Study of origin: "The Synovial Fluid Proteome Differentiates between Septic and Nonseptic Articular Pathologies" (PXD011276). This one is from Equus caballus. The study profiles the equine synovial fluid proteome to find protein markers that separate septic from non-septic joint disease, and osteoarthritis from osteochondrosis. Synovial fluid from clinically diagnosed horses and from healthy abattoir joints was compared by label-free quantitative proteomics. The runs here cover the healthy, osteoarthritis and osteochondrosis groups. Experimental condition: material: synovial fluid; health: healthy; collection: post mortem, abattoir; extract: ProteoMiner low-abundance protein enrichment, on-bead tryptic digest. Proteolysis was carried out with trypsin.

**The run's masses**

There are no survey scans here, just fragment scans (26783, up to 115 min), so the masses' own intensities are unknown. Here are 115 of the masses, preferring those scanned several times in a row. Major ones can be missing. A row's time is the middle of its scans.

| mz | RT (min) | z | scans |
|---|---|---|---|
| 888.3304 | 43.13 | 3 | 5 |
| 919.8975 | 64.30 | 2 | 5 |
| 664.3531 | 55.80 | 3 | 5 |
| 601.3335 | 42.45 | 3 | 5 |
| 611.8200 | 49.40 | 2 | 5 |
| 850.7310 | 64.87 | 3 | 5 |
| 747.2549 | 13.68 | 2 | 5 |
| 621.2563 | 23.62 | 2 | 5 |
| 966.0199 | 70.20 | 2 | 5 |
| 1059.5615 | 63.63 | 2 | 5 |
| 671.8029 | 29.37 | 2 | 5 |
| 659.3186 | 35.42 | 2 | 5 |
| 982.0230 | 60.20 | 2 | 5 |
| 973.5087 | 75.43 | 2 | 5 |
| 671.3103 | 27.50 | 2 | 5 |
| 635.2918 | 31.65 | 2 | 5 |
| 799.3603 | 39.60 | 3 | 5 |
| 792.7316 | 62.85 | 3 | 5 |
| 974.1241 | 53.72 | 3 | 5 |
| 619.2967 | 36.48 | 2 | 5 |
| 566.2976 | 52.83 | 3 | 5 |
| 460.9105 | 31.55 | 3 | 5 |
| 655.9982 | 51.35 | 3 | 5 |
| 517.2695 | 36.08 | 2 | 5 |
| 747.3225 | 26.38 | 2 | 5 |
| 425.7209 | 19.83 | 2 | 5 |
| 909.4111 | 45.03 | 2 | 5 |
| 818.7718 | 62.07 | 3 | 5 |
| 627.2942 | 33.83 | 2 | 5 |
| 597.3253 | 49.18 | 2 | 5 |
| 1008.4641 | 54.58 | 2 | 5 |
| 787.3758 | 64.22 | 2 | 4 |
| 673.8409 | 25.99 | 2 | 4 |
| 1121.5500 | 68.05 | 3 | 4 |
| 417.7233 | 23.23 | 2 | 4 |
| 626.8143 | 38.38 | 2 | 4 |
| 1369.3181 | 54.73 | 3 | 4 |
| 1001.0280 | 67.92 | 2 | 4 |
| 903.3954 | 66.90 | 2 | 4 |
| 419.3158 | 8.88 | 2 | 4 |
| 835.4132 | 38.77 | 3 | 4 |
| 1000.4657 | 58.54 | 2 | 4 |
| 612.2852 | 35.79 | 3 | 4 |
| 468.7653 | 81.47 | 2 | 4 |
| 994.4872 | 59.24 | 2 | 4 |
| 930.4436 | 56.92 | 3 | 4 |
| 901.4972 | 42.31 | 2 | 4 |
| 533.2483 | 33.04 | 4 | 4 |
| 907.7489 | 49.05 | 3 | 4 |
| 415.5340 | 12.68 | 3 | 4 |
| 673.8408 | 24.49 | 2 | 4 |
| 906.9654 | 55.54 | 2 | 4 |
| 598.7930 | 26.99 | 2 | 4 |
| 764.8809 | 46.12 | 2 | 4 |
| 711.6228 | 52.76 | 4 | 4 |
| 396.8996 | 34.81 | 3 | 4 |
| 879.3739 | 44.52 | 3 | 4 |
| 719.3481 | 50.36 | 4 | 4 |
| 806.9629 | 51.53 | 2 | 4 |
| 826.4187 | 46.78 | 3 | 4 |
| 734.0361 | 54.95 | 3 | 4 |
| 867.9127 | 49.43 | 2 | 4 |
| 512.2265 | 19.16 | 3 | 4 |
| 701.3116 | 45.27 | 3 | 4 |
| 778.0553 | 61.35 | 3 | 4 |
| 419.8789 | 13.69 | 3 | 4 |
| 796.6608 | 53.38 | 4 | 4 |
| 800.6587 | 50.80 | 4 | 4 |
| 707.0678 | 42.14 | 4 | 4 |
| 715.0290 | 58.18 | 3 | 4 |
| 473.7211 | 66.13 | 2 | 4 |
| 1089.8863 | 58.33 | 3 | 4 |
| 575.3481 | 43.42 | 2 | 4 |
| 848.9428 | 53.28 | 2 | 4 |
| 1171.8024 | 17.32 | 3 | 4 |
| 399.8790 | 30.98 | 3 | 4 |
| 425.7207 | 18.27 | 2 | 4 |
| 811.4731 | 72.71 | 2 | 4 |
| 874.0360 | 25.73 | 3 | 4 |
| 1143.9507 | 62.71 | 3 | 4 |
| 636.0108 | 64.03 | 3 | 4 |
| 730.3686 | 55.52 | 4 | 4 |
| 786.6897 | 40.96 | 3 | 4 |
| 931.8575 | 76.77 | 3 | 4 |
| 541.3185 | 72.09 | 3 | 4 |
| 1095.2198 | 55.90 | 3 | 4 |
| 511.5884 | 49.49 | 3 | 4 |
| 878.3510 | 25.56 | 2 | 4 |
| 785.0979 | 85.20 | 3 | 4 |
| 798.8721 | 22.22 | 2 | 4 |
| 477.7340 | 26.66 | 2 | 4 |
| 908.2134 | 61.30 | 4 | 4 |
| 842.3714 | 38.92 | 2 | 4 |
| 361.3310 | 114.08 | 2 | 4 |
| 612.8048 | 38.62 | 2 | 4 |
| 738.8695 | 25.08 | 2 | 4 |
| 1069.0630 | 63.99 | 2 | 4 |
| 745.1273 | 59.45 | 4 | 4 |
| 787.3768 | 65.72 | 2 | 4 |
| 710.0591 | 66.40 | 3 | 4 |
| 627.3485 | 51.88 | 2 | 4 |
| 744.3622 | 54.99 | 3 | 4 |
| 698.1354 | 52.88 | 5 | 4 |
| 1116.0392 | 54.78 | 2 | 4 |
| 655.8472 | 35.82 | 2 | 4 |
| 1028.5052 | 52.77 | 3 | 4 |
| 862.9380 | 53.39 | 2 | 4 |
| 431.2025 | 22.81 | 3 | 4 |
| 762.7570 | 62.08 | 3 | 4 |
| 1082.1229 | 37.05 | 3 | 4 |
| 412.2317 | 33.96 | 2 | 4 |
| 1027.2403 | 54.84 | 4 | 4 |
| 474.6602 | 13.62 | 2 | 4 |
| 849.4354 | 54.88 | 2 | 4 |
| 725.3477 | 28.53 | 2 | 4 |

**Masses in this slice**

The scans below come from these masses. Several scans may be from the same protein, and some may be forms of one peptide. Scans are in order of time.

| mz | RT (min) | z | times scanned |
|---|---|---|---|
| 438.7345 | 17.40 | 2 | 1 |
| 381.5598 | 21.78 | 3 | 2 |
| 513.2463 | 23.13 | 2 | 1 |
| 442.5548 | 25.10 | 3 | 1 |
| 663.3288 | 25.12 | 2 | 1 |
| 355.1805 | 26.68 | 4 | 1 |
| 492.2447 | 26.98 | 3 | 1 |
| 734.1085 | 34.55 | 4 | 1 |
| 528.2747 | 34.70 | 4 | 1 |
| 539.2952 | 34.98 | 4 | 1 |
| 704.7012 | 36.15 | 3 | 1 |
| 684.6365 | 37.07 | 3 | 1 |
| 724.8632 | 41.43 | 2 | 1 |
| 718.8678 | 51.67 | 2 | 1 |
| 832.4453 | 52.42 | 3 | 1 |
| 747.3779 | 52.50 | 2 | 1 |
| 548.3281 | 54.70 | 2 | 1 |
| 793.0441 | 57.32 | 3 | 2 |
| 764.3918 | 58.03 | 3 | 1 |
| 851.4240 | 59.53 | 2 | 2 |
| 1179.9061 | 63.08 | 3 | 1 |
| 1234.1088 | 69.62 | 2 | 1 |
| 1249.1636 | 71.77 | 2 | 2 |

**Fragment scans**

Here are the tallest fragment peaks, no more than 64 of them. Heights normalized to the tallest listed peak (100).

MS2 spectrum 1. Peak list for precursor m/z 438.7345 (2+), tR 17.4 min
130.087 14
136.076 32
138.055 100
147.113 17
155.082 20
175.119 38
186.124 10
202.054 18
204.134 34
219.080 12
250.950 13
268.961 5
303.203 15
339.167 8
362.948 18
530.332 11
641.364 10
Possible identities:
- AM(+15.99)QGGLVGK - confident, 99%
Protein: C4a anaphylatoxin (LOC100059239, A0A9L0R7H5)
Marked peaks: y2 204.134, b2-CH4SO 155.082, y1 147.113, y3 303.203, y1-NH3 130.087, b2 219.080, y6 530.332, y2-H2O 186.124, y7-NH3 641.364

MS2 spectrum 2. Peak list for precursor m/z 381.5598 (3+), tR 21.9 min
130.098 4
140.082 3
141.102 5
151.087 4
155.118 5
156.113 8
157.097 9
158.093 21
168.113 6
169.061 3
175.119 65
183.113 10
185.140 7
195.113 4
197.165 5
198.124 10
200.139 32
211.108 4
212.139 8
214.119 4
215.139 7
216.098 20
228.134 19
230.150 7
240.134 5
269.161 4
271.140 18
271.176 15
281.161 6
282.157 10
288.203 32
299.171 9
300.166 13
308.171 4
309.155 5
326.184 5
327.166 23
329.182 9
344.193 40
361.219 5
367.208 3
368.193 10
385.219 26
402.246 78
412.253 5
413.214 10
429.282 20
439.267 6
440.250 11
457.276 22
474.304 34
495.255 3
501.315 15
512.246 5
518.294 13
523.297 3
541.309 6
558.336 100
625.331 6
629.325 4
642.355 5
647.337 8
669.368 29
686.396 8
Possible identities:
- KTNIQGVNLR - confident, 99%
Protein: C4a anaphylatoxin (LOC100059239, A0A9L0R7H5)
Marked peaks: y5 558.336, y3 402.246, y1 175.119, b3 344.193, int(NI-CO) 200.139, y2 288.203, y6-NH3 669.368, y3-NH3 385.219, b3-NH3 327.166, b4 457.276, y1-NH3 158.093, a4 429.282, int(TN) 216.098, int(NI) 228.134, int(GVN) 271.140, y4 501.315, y2-NH3 271.176, b4-NH3 440.250, int(NIQG) 413.214, int(IQG) 299.171, int(TNI) 329.182, int(GV) 157.097, y6 686.396, b2-H2O 212.139, b2 230.150, y5-NH3 541.309, b6-NH3 625.331, b4-H2O 439.267, b3-H2O 326.184, b6 642.355, int(VN) 214.119

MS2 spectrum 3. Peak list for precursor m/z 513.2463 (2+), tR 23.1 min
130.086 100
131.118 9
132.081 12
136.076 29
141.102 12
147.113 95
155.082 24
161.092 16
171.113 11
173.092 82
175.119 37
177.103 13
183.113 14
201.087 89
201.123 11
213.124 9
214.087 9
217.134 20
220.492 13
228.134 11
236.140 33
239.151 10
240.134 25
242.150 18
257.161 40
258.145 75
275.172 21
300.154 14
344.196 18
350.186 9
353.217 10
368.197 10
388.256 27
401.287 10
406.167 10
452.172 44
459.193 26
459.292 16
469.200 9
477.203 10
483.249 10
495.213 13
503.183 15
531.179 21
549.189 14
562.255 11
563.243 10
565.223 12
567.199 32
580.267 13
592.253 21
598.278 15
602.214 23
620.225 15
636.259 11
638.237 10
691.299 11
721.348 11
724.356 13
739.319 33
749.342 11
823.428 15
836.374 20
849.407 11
Possible identities:
- AEVQDALQK with an aluminium ion in place of three protons (+23.958 Da) (unlocalised) - probable, 90%
Protein: C4a anaphylatoxin (LOC100059239, A0A9L0R7H5)
Marked peaks: y1-NH3 130.086, y1 147.113, b2 201.087, a2 173.092, y2-NH3 258.145, int(QD(+23.96)AL) 452.172, y2-H2O 257.161, b5 567.199, y3 388.256, y2 275.172, int(LQ) 242.150, y4 459.292, b6-H2O 620.225, y5 598.278, b3 300.154, b5-H2O 549.189, y5-H2O 580.267, int(VQ) 228.134, b6 638.237

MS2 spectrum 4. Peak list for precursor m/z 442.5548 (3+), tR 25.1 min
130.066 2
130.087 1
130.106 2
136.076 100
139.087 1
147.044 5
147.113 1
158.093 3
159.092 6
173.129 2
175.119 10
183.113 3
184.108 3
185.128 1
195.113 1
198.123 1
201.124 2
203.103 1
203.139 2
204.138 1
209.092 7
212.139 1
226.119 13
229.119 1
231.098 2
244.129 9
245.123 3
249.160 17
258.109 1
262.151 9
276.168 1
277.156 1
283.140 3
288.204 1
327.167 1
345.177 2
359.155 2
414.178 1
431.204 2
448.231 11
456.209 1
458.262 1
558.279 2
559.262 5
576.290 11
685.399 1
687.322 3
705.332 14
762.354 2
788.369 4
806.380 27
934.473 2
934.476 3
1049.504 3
Possible identities:
- YLDKTEQWSR - confident, 99%
Protein: C4a anaphylatoxin (LOC100059239, A0A9L0R7H5)
Marked peaks: immonium Y 136.076, y6 806.380, a2 249.160, y5 705.332, y4 576.290, y3 448.231, y1 175.119, y2 262.151, int(DK) 244.129, immonium W 159.092, y4-NH3 559.262, y6-H2O 788.369, y1-NH3 158.093, y5-H2O 687.322, y2-NH3 245.123, y8 1049.504, int(LD-CO) 201.124, int(DKT) 345.177, y3-NH3 431.204, int(TEQ) 359.155, y4-H2O 558.279, y7 934.473, int(TE) 231.098, int(TE-CO) 203.103, b2 277.156, int(DKT-H2O) 327.167, int(LDKT) 458.262, int(EQ) 258.109, int(LD) 229.119

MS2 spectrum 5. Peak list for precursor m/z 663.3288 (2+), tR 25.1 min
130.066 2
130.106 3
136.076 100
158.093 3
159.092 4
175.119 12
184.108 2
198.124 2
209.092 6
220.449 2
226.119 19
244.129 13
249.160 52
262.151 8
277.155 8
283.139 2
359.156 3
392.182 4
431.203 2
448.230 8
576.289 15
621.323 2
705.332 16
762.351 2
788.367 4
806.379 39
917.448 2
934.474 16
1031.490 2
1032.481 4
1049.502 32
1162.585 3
Same neutral mass as scan 4, in a different charge state and at about the same time. Shared peaks include scan 4's y1, y2, y3, y4, y5, y6, y7 and y8.
Possible identities:
- YLDKTEQWSR - confident, 99%
Protein: C4a anaphylatoxin (LOC100059239, A0A9L0R7H5)
Marked peaks: immonium Y 136.076, a2 249.160, y6 806.379, y8 1049.502, y7 934.474, y5 705.332, y4 576.289, int(DK) 244.129, y1 175.119, y3 448.230, y2 262.151, b2 277.155, y6-H2O 788.367, b3 392.182, y8-NH3 1032.481, immonium W 159.092, int(TEQ) 359.156, y9 1162.585, y1-NH3 158.093, y3-NH3 431.203, y7-NH3 917.448, b5 621.323, y8-H2O 1031.490

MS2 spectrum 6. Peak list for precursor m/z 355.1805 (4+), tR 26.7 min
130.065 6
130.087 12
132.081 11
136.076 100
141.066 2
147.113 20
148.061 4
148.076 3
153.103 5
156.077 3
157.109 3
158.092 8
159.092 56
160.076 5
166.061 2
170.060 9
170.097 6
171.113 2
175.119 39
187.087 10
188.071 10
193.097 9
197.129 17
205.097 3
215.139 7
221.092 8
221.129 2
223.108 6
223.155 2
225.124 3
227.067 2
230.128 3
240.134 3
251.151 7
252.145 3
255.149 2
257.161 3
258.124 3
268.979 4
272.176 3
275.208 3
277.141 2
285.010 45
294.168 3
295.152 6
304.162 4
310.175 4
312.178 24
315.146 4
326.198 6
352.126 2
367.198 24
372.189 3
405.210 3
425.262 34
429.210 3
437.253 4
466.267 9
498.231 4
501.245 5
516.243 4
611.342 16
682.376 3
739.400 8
Possible identities:
- KQDGSYGAWLHR - confident, 99%
Protein: C4a anaphylatoxin (LOC100059239, A0A9L0R7H5)
Marked peaks: immonium Y 136.076, immonium W 159.092, y1 175.119, y3 425.262, y2 312.178, y4 611.342, int(YG-CO) 193.097, y6 739.400, int(YG) 221.092, y1-NH3 158.092, int(LH) 251.151, y2-NH3 295.152, b5 516.243, int(GAW) 315.146, b5-H2O 498.231, y1-H2O 157.109, int(AW) 258.124, b4 429.210, y2-H2O 294.168, b2-NH3 240.134, y5 682.376, int(AW-CO) 230.128, b3 372.189, b2 257.161, int(LH-CO) 223.155

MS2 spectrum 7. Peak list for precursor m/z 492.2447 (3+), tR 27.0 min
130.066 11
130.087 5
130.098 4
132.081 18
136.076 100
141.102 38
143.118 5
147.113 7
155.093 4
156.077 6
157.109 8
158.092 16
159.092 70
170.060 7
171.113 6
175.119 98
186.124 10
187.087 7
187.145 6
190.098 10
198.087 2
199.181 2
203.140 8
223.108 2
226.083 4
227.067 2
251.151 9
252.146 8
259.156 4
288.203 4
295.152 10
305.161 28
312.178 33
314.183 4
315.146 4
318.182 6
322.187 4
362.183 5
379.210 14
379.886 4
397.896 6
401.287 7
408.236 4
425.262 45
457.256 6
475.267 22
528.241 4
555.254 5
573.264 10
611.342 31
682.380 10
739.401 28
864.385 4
Compared with scan 6, the neutral mass is about 57.02 Da heavier. Shared peaks include scan 6's y1, y2, y3, y4, y5 and y6. Shifted by that mass: scan 6's b2 to 314.183, b5 to 573.264.
Possible identities:
- (+57.02)-KQDGSYGAWLHR - probable, 85%
- K(+57.02)QDGSYGAWLHR - unlikely, 5%
Protein: C4a anaphylatoxin (LOC100059239, A0A9L0R7H5)
Marked peaks, assuming the first: immonium Y 136.076, y1 175.119, immonium W 159.092, y3 425.262, y2 312.178, y4 611.342, y6 739.401, y1-NH3 158.092, b1 186.124, y2-NH3 295.152, b5 573.264, y5 682.380, int(LH) 251.151, y1-H2O 157.109, b5-H2O 555.254, y3-NH3 408.236, b8 864.385, b2 314.183, int(GAW) 315.146

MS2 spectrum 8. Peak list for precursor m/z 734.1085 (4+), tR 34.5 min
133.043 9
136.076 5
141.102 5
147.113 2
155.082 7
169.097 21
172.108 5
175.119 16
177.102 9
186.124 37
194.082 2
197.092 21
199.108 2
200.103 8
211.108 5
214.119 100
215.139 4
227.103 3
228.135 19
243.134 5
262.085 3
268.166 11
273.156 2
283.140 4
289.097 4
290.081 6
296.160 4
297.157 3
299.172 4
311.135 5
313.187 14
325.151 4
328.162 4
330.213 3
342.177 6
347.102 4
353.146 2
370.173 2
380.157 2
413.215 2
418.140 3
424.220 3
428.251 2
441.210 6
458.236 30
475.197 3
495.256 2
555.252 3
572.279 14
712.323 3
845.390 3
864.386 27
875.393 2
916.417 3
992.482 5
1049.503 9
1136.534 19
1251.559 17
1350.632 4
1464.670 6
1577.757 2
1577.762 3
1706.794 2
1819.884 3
Possible identities:
- VNVQAGAC(+57.02)EGKLELNVDSGKEYNPGER - confident, 99%
Protein: C4a anaphylatoxin (LOC100059239, A0A9L0R7H5)
Marked peaks: b2 214.119, a2 186.124, y4 458.236, y7 864.386, b2-NH3 197.092, y10 1136.534, int(VQ) 228.135, y11 1251.559, y1 175.119, b3 313.187, y5 572.279, immonium C(cam) 133.043, y9 1049.503, int(QA) 200.103, int(PG) 155.082, int(C(+57.02)E) 290.081, y13 1464.670, y4-NH3 441.210, int(NVQ) 342.177, y8 992.482, immonium Y 136.076, int(LE) 243.134, int(QA-CO) 172.108, int(GAC(+57.02)) 289.097, y12 1350.632, int(QAGA) 328.162, int(LE-CO) 215.139, int(C(+57.02)EG) 347.102, int(VQA) 299.172, b3-NH3 296.160, int(GAC(+57.02)E) 418.140, int(C(+57.02)E-CO) 262.085, y5-NH3 555.252, b4-NH3 424.220, y15-NH3++ 845.390, y16 1819.884, int(C(+57.02)EGK) 475.197, y14 1577.757, y15 1706.794, int(NVQA) 413.215, int(SGK) 273.156, int(EGKL) 428.251, b5-NH3 495.256

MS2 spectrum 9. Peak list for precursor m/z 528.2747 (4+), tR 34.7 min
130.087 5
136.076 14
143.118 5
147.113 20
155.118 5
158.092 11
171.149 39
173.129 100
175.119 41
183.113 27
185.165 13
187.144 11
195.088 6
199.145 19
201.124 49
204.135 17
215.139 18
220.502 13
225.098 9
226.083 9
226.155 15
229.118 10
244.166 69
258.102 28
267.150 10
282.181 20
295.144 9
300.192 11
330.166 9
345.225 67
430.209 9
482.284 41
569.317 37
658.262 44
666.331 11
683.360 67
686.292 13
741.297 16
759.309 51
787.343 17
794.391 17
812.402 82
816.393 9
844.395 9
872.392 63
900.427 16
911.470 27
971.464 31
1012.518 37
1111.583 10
Possible identities:
- M(+15.99)RPSTD(-18.01)TLVVTVENSHGLR - possible, 50%
- M(+15.99)RPS(-18.01)TDTLVVTVENSHGLR - unlikely, 15%
- M(+15.99)RPST(-18.01)DTLVVTVENSHGLR - unlikely, 10%
- MRP(+15.99)STD(-18.01)TLVVTVENSHGLR - unlikely, 10%
- anything else - unlikely, 15%
Protein: C4a anaphylatoxin (LOC100059239, A0A9L0R7H5)
Marked peaks, assuming the first: y7 812.402, y6 683.360, y3 345.225, y4 482.284, y1 175.119, y5 569.317, y9 1012.518, y8 911.470, int(VVT-H2O) 282.181, b7 787.343, y7-H2O 794.391, b8 900.427, b6 686.292, y6-NH3 666.331, y1-NH3 158.092, int(VVT) 300.192, y10 1111.583, b5++ 295.144, int(TVE) 330.166

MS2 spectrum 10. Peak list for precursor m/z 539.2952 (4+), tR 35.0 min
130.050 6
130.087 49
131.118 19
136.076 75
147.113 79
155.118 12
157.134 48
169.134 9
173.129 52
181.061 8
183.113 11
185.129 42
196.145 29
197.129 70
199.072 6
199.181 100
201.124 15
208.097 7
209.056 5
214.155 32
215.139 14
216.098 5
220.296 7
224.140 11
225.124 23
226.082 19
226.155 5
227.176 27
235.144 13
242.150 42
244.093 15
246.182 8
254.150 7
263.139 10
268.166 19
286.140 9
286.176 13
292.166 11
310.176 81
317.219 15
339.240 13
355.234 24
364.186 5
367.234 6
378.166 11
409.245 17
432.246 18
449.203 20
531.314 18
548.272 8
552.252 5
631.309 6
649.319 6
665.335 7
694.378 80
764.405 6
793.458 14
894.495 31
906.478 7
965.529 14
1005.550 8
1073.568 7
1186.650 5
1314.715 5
Possible identities:
- ILQIENEGAIHREEIVYK - probable, 90%
Protein: C4a anaphylatoxin (LOC100059239, A0A9L0R7H5)
Marked peaks: a2 199.181, y2 310.176, b6-NH3 694.378, y1 147.113, immonium Y 136.076, y1-NH3 130.087, int(AI-CO) 157.134, int(AI) 185.129, int(LQ) 242.150, int(LQ-CO) 214.155, b2 227.176, b3 355.234, int(EN-H2O) 226.082, y3 409.245, int(EN) 244.093, int(VY-CO) 235.144, y2-H2O 292.166, int(VY) 263.139, y8 1073.568, int(HREE) 552.252, int(EN-CO) 216.098, y9 1186.650, y11 1314.715

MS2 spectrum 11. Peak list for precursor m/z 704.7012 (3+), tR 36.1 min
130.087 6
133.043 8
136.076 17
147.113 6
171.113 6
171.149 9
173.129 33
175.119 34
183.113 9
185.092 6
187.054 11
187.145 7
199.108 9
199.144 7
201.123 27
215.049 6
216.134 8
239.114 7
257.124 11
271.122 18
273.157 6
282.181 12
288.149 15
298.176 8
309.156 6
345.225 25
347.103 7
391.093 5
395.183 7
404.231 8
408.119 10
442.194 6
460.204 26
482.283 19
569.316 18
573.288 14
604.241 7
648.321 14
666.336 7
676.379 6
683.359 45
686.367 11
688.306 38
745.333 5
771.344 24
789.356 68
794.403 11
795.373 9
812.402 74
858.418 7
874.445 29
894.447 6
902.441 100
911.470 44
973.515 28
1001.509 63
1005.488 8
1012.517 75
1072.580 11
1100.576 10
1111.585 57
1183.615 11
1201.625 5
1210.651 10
Possible identities:
- MRPSTDTLVVTVENSHGLR - confident, 99%
Protein: C4a anaphylatoxin (LOC100059239, A0A9L0R7H5)
Marked peaks: b8 902.441, y9 1012.517, y7 812.402, b7 789.356, b9 1001.509, y10 1111.585, y6 683.359, y8 911.470, b6 688.306, y1 175.119, int(VT-CO) 173.129, a8 874.445, a9 973.515, int(VT) 201.123, y3 345.225, b7-H2O 771.344, y4 482.283, y5 569.316, b2-NH3 271.122, b2 288.149, b11-H2O 1183.615, a10 1072.580, b10 1100.576, y11 1210.651, int(VT-H2O) 183.113, y7-NH3 795.373, int(VV-CO) 171.149, int(VV) 199.144, y6-NH3 666.336, b7++ 395.183, int(PS) 185.092, int(GL) 171.113, y8-NH3 894.447, b11 1201.625

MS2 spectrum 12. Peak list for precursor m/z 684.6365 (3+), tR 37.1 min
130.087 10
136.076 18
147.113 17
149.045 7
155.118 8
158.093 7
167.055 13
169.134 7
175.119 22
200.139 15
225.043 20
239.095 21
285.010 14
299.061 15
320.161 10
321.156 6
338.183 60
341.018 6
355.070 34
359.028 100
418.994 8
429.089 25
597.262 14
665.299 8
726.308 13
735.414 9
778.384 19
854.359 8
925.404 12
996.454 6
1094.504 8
Possible identities:
- NIAHDNLM(+15.99)AMAQESGDYR - probable, 85%
- NIAHDNLMAM(+15.99)AQESGDYR - unlikely, 15%
Protein: C4a anaphylatoxin (LOC100059239, A0A9L0R7H5)
Marked peaks, assuming the first: y2 338.183, y1 175.119, b7 778.384, immonium Y 136.076, a2 200.139, y5 597.262, y6 726.308, y7 854.359, b6 665.299, y1-NH3 158.093, b9 996.454, y2-NH3 321.156

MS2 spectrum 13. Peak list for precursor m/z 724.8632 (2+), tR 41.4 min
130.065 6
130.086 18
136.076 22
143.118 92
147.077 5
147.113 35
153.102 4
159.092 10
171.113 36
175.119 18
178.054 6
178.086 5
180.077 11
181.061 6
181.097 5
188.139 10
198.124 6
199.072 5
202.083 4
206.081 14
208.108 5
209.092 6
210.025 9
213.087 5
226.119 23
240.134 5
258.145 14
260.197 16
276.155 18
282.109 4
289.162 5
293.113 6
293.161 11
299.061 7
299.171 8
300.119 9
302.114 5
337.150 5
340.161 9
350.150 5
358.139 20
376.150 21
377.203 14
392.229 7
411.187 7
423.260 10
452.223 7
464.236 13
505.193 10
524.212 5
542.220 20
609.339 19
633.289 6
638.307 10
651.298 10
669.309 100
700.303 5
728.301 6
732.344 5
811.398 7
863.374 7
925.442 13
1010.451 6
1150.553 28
Possible identities:
- GLQPQNSDWYLK - confident, 99%
Protein: Ras GTPase-activating-like protein IQGAP1 (IQGAP1, A0A3Q2HXB2)
Marked peaks: a2 143.118, b2 171.113, y1 147.113, y9 1150.553, immonium Y 136.076, int(PQNSD) 542.220, y4 609.339, y1-NH3 130.086, y2 260.197, y7 925.442, immonium W 159.092, y3 423.260, int(PQN) 340.161, b3 299.171, y6 811.398, int(PQNSDW) 728.301, b2-H2O 153.102

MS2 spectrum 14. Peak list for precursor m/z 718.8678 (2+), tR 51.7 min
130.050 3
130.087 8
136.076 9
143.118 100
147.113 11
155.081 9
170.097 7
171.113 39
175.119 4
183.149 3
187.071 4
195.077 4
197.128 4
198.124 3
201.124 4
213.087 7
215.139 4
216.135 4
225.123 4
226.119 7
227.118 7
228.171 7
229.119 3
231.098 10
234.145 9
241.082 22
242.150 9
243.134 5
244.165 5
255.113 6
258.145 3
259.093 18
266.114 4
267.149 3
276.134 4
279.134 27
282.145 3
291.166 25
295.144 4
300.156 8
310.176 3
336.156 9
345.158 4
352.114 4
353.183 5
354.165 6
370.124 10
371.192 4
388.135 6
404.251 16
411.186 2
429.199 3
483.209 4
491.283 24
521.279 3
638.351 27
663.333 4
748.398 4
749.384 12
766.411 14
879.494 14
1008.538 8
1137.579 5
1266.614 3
Possible identities:
- GIEEELQFSLGSK - confident, 99%
Protein: C4a anaphylatoxin (LOC100059239, A0A9L0R7H5)
Marked peaks: a2 143.118, b2 171.113, y6 638.351, y3 291.166, y5 491.283, int(EE-H2O) 241.082, int(EE) 259.093, y4 404.251, y7 766.411, y8 879.494, y7-NH3 749.384, y1 147.113, int(EEE-H2O) 370.124, int(EE-CO) 231.098, y2 234.145, int(LQ) 242.150, y9 1008.538, y1-NH3 130.087, b3 300.156, int(EEE) 388.135, int(IE) 243.134, y10 1137.579, int(ELQ-H2O) 353.183, y7-H2O 748.398, int(SL) 201.124, int(IE-H2O) 225.123, y2-H2O 216.135, int(IE-CO) 215.139, int(QF) 276.134, int(ELQ) 371.192, y11 1266.614, b3-H2O 282.145, int(SLG) 258.145, b4 429.199, b4-H2O 411.186

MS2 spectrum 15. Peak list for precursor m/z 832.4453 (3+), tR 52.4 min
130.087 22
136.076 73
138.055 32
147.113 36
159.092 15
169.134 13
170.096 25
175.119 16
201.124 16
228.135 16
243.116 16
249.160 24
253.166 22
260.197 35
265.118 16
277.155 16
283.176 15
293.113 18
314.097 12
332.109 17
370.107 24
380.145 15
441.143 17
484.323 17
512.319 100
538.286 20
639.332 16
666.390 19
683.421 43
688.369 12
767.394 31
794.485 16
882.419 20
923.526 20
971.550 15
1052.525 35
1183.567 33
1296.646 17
Possible identities:
- LRLEPGKEYLIMGLDGATYDLK - confident, 99%
Protein: C4a anaphylatoxin (LOC100059239, A0A9L0R7H5)
Marked peaks: b4 512.319, immonium Y 136.076, y1 147.113, y10 1052.525, y2 260.197, y11 1183.567, y7 767.394, int(YL-CO) 249.160, y1-NH3 130.087, b2-NH3 253.166, y4 538.286, b8 923.526, y8 882.419, b6 666.390, int(EY) 293.113, a4 484.323, y12 1296.646, y5 639.332, int(TY) 265.118, int(YL) 277.155, b7 794.485, int(PGK) 283.176, int(TYD) 380.145, int(PGKEYL) 688.369

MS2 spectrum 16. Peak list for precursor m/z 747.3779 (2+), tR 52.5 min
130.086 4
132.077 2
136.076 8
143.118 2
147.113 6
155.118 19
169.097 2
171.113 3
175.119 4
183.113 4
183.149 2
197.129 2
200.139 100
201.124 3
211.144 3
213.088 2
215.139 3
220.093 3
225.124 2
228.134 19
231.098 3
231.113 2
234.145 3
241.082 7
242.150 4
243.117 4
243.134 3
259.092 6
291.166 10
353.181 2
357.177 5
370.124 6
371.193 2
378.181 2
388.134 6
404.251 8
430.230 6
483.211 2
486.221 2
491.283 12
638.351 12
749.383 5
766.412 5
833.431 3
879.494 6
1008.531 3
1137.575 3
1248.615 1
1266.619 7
Compared with scan 14, this peptide measures about 57.02 Da heavier. Shared peaks include scan 14's y4, y5, y6, y7, y8, y9, y10 and y11. Shifted by that mass: that scan's b2 to 228.134, b3 to 357.177, b4 to 486.221.
Possible identities:
- (+57.02)-GIEEELQFSLGSK - likely, 70%
- anything else - unlikely, 30%
Protein: C4a anaphylatoxin (LOC100059239, A0A9L0R7H5), if the peptide is right
Marked peaks: a2 200.139, b2 228.134, y6 638.351, y5 491.283, y3 291.166, y4 404.251, int(EE-H2O) 241.082, y11 1266.619, int(EEE) 388.134, y1 147.113, int(EE) 259.092, y8 879.494, int(EEE-H2O) 370.124, b3 357.177, y7 766.412, y7-NH3 749.383, int(SL-H2O) 183.113, int(LQ) 242.150, y1-NH3 130.086, int(IE) 243.134, y9 1008.531, y10 1137.575, y2 234.145, int(IE-CO) 215.139, int(SL) 201.124, int(EE-CO) 231.098, int(LG) 171.113, b4 486.221, int(ELQ) 371.193, int(ELQ-H2O) 353.181, int(IE-H2O) 225.124, int(LG-CO) 143.118, y11-H2O 1248.615

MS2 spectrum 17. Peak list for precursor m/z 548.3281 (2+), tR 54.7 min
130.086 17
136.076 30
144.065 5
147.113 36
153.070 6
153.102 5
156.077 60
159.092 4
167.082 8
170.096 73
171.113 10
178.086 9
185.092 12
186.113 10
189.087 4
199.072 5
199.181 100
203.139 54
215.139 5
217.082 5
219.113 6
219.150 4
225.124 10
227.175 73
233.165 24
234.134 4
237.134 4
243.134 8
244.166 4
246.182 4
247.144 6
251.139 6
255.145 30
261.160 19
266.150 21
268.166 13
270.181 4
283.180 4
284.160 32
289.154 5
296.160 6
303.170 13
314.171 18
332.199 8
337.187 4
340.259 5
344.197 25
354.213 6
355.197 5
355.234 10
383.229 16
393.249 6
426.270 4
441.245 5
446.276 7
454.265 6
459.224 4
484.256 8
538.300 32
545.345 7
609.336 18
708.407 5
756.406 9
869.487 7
Possible identities:
- LLLFAPSVVH - probable, 90%
Protein: C4a anaphylatoxin (LOC100059239, A0A9L0R7H5)
Marked peaks: a2 199.181, b2 227.175, y1 156.077, int(PSV) 284.160, y5 538.300, y2 255.145, int(PSV-H2O) 266.150, y6 609.336, int(PSVV) 383.229, y7 756.406, int(LFA) 332.199, y8 869.487, y3 354.213, b3 340.259, int(APSV) 355.197, y4 441.245, y2-H2O 237.134

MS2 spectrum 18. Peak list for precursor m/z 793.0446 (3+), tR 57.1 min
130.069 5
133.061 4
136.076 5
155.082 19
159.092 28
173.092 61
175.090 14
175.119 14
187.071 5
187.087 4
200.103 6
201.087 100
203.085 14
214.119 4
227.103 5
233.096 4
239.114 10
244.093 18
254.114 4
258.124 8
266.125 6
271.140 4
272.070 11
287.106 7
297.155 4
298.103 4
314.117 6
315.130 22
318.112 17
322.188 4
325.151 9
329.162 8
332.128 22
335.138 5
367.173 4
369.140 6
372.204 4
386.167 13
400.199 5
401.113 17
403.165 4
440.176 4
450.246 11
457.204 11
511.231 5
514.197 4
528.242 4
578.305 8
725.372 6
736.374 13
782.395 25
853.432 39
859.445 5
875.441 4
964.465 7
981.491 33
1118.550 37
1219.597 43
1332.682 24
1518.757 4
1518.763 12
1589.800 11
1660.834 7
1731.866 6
Possible identities:
- AEMADQAAAWLTHQAGFQGAFR - confident, 99%
Protein: C4a anaphylatoxin (LOC100059239, A0A9L0R7H5)
Marked peaks: b2 201.087, a2 173.092, y11 1219.597, y8 853.432, y10 1118.550, y9 981.491, immonium W 159.092, y7 782.395, y12 1332.682, b3 332.128, int(ADQ) 315.130, int(DQ) 244.093, int(MAD) 318.112, int(MA) 203.085, y1 175.119, int(MA-CO) 175.090, int(ADQA) 386.167, y13 1518.763, y4 450.246, y14 1589.800, int(TH) 239.114, int(AW) 258.124, y5 578.305, int(AAW) 329.162, y9-NH3 964.465, y15 1660.834, y16 1731.866, int(HQ) 266.125, y6 725.372, b3-H2O 314.117, int(QA) 200.103, int(AD) 187.071, int(AAAW) 400.199, b4 403.165, y2 322.188, int(AAA) 214.119, int(QAA) 271.140, int(THQ) 367.173

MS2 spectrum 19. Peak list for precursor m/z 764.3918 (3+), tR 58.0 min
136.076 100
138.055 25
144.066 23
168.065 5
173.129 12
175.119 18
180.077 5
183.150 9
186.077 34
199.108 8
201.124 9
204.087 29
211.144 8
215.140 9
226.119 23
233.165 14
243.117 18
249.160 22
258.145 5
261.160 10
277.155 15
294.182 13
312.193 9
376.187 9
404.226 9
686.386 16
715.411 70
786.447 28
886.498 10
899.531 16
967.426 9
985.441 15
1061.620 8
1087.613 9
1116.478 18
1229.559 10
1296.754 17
Possible identities:
- LPQGC(+57.02)AEQTMLYLAPTLAASR - probable, 90%
Protein: C4a anaphylatoxin (LOC100059239, A0A9L0R7H5)
Marked peaks: immonium Y 136.076, y7 715.411, y8 786.447, int(PQ) 226.119, int(LY-CO) 249.160, b10 1116.478, y1 175.119, y9 899.531, int(LY) 277.155, b9 985.441, int(PTL-H2O) 294.182, b11 1229.559, int(TL) 215.140, int(PTL) 312.193, b9-H2O 967.426, y4 404.226, a2 183.150, int(PT) 199.108, b2 211.144

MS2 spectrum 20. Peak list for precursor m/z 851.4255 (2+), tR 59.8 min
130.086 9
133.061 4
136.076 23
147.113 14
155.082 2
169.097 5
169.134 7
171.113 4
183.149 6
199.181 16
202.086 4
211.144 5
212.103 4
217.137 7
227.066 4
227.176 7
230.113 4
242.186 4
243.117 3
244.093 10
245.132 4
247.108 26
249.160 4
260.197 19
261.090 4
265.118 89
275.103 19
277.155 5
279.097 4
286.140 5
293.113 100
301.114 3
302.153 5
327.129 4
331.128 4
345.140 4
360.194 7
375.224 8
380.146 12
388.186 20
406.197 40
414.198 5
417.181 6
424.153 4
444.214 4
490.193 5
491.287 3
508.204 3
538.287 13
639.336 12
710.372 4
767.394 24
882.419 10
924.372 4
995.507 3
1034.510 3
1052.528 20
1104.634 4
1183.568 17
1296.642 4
Relative to scan 15, this peptide measures about 793.48 Da lighter. The peaks in common include scan 15's y2, y4, y5, y7, y8, y10, y11 and y12.
Possible identities:
- EYLIMGLDGATYDLK - confident, 99%
Protein: C4a anaphylatoxin (LOC100059239, A0A9L0R7H5)
Marked peaks: b2 293.113, a2 265.118, b3 406.197, y7 767.394, immonium Y 136.076, b3-H2O 388.186, y10 1052.528, b2-H2O 275.103, y2 260.197, y11 1183.568, int(LI-CO) 199.181, y1 147.113, y4 538.287, y5 639.336, int(TYD) 380.146, y8 882.419, int(DGA) 244.093, y1-NH3 130.086, y3 375.224, int(IM-CO) 217.137, int(LI) 227.176, int(MGLD) 417.181, int(YL) 277.155, int(GLD) 286.140, int(IMG) 302.153, int(DGAT) 345.140, y12 1296.642, int(GAT) 230.113, int(YL-CO) 249.160, int(IM) 245.132, int(GAT-H2O) 212.103, y2-H2O 242.186, int(YD) 279.097, y6 710.372, int(GL) 171.113, y9 995.507, y10-H2O 1034.510

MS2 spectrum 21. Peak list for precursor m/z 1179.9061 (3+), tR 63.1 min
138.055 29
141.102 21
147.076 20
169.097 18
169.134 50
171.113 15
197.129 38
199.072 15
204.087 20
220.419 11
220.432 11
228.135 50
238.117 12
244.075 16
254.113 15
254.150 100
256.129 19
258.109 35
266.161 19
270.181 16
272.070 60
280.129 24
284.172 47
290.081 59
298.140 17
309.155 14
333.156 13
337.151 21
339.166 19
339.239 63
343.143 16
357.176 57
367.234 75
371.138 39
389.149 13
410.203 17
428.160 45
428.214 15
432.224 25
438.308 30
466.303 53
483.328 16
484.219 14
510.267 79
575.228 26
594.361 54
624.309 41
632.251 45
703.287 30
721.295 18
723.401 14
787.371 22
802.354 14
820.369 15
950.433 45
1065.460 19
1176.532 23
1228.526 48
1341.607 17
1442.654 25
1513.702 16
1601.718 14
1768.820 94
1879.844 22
Possible identities:
- EC(+57.02)VGFGAVQEVPVGLVQPASATLYDYYNPEHK - confident, 99%
Protein: C4a anaphylatoxin (LOC100059239, A0A9L0R7H5)
Marked peaks: int(PVG) 254.150, y15 1768.820, y4 510.267, int(PVGL) 367.234, b2-H2O 272.070, b2 290.081, int(VQE) 357.176, int(PVGLVQ) 594.361, int(PVGLV) 466.303, int(VP-CO) 169.134, int(VQ) 228.135, y9 1228.526, y2 284.172, b4-H2O 428.160, y7 950.433, b6-H2O 632.251, y5 624.309, b3-H2O 371.138, int(VP) 197.129, int(QE) 258.109, b7-H2O 703.287, b5-H2O 575.228, y11 1442.654, b11 1176.532, y6 787.371, y16-NH3 1879.844, int(PA-CO) 141.102, y8 1065.460, int(VQE-H2O) 339.166, int(PAS) 256.129, y2-H2O 266.161, int(PA) 169.097, b7 721.295, y10 1341.607, int(VGL) 270.181, y12 1513.702, b8 820.369, int(AV) 171.113, int(AVQE) 428.214, b8-H2O 802.354, int(GFGA) 333.156, b3 389.149, int(PAS-H2O) 238.117

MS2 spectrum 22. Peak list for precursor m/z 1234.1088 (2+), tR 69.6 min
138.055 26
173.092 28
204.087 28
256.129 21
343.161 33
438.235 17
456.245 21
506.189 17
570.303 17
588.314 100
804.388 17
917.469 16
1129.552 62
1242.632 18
Possible identities:
- TATSIFQDDFVIPDISEPGTWK - probable, 90%
Protein: C4a anaphylatoxin (LOC100059239, A0A9L0R7H5)
Marked peaks: y5 588.314, y10 1129.552, b4-H2O 343.161, b2 173.092, b5-H2O 456.245, b3-H2O 256.129, y11 1242.632, int(FQDD) 506.189, y7 804.388, y5-H2O 570.303, y8 917.469

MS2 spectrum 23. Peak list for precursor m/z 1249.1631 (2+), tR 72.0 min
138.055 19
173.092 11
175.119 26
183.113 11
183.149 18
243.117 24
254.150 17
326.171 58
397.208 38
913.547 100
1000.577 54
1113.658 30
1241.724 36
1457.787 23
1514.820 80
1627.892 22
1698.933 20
Possible identities:
- VTASDPLDALGSEGALSPGGLTSLLR - probable, 90%
Protein: C4a anaphylatoxin (LOC100059239, A0A9L0R7H5)
Marked peaks: y9 913.547, y16 1514.820, int(DPL) 326.171, y10 1000.577, int(PLDA) 397.208, y13 1241.724, y11 1113.658, y1 175.119, y15 1457.787, y17 1627.892, y18 1698.933, b3-H2O 254.150, int(TA) 173.092, b2-H2O 183.113

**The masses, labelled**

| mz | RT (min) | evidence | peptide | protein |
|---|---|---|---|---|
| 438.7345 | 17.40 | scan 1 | AM(+15.99)QGGLVGK | C4a anaphylatoxin (A0A9L0R7H5) |
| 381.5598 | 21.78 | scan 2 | KTNIQGVNLR | C4a anaphylatoxin (A0A9L0R7H5) |
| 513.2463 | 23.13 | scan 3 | AEVQDALQK, carrying an aluminium ion in place of three protons (+23.958 Da) at an undetermined site | C4a anaphylatoxin (A0A9L0R7H5) |
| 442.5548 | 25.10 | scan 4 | YLDKTEQWSR | C4a anaphylatoxin (A0A9L0R7H5) |
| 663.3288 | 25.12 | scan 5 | YLDKTEQWSR | C4a anaphylatoxin (A0A9L0R7H5) |
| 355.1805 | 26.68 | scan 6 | KQDGSYGAWLHR | C4a anaphylatoxin (A0A9L0R7H5) |
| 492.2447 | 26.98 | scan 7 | (+57.02)-KQDGSYGAWLHR (site uncertain) | C4a anaphylatoxin (A0A9L0R7H5) |
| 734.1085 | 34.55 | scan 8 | VNVQAGAC(+57.02)EGKLELNVDSGKEYNPGER | C4a anaphylatoxin (A0A9L0R7H5) |
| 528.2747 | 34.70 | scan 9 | M(+15.99)RPSTD(-18.01)TLVVTVENSHGLR (site uncertain) | C4a anaphylatoxin (A0A9L0R7H5) |
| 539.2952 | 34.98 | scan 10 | ILQIENEGAIHREEIVYK | C4a anaphylatoxin (A0A9L0R7H5) |
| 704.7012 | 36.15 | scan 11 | MRPSTDTLVVTVENSHGLR | C4a anaphylatoxin (A0A9L0R7H5) |
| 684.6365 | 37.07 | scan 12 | NIAHDNLM(+15.99)AMAQESGDYR (site uncertain) | C4a anaphylatoxin (A0A9L0R7H5) |
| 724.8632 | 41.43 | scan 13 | GLQPQNSDWYLK | IQGAP1 |
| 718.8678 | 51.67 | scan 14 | GIEEELQFSLGSK | C4a anaphylatoxin (A0A9L0R7H5) |
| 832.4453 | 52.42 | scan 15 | LRLEPGKEYLIMGLDGATYDLK | C4a anaphylatoxin (A0A9L0R7H5) |
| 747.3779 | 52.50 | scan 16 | (+57.02)-GIEEELQFSLGSK (uncertain) | C4a anaphylatoxin (A0A9L0R7H5), if the peptide is right |
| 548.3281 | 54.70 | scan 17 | LLLFAPSVVH | C4a anaphylatoxin (A0A9L0R7H5) |
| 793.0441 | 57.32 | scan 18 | AEMADQAAAWLTHQAGFQGAFR | C4a anaphylatoxin (A0A9L0R7H5) |
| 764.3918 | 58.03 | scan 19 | LPQGC(+57.02)AEQTMLYLAPTLAASR | C4a anaphylatoxin (A0A9L0R7H5) |
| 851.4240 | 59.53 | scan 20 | EYLIMGLDGATYDLK | C4a anaphylatoxin (A0A9L0R7H5) |
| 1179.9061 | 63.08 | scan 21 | EC(+57.02)VGFGAVQEVPVGLVQPASATLYDYYNPEHK | C4a anaphylatoxin (A0A9L0R7H5) |
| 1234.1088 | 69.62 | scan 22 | TATSIFQDDFVIPDISEPGTWK | C4a anaphylatoxin (A0A9L0R7H5) |
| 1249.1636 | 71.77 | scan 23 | VTASDPLDALGSEGALSPGGLTSLLR | C4a anaphylatoxin (A0A9L0R7H5) |

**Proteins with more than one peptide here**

- Scans 1, 2, 3, 4, 5, 6, 7, 8, 9, 10, 11, 12, 14, 15, 17, 18, 19, 20, 21, 22 and 23: 18 peptides of C4a anaphylatoxin (LOC100059239, A0A9L0R7H5). These scans cover residues 23-32, 124-133, 167-185, 193-214, 317-325, 560-586, 930-947, 980-1036, 1061-1072, 1127-1135, 1211-1228, 1279-1300, 1353-1365, 1534-1565 and 1675-1696 of its 1744 residues. Scan 16 may belong here too.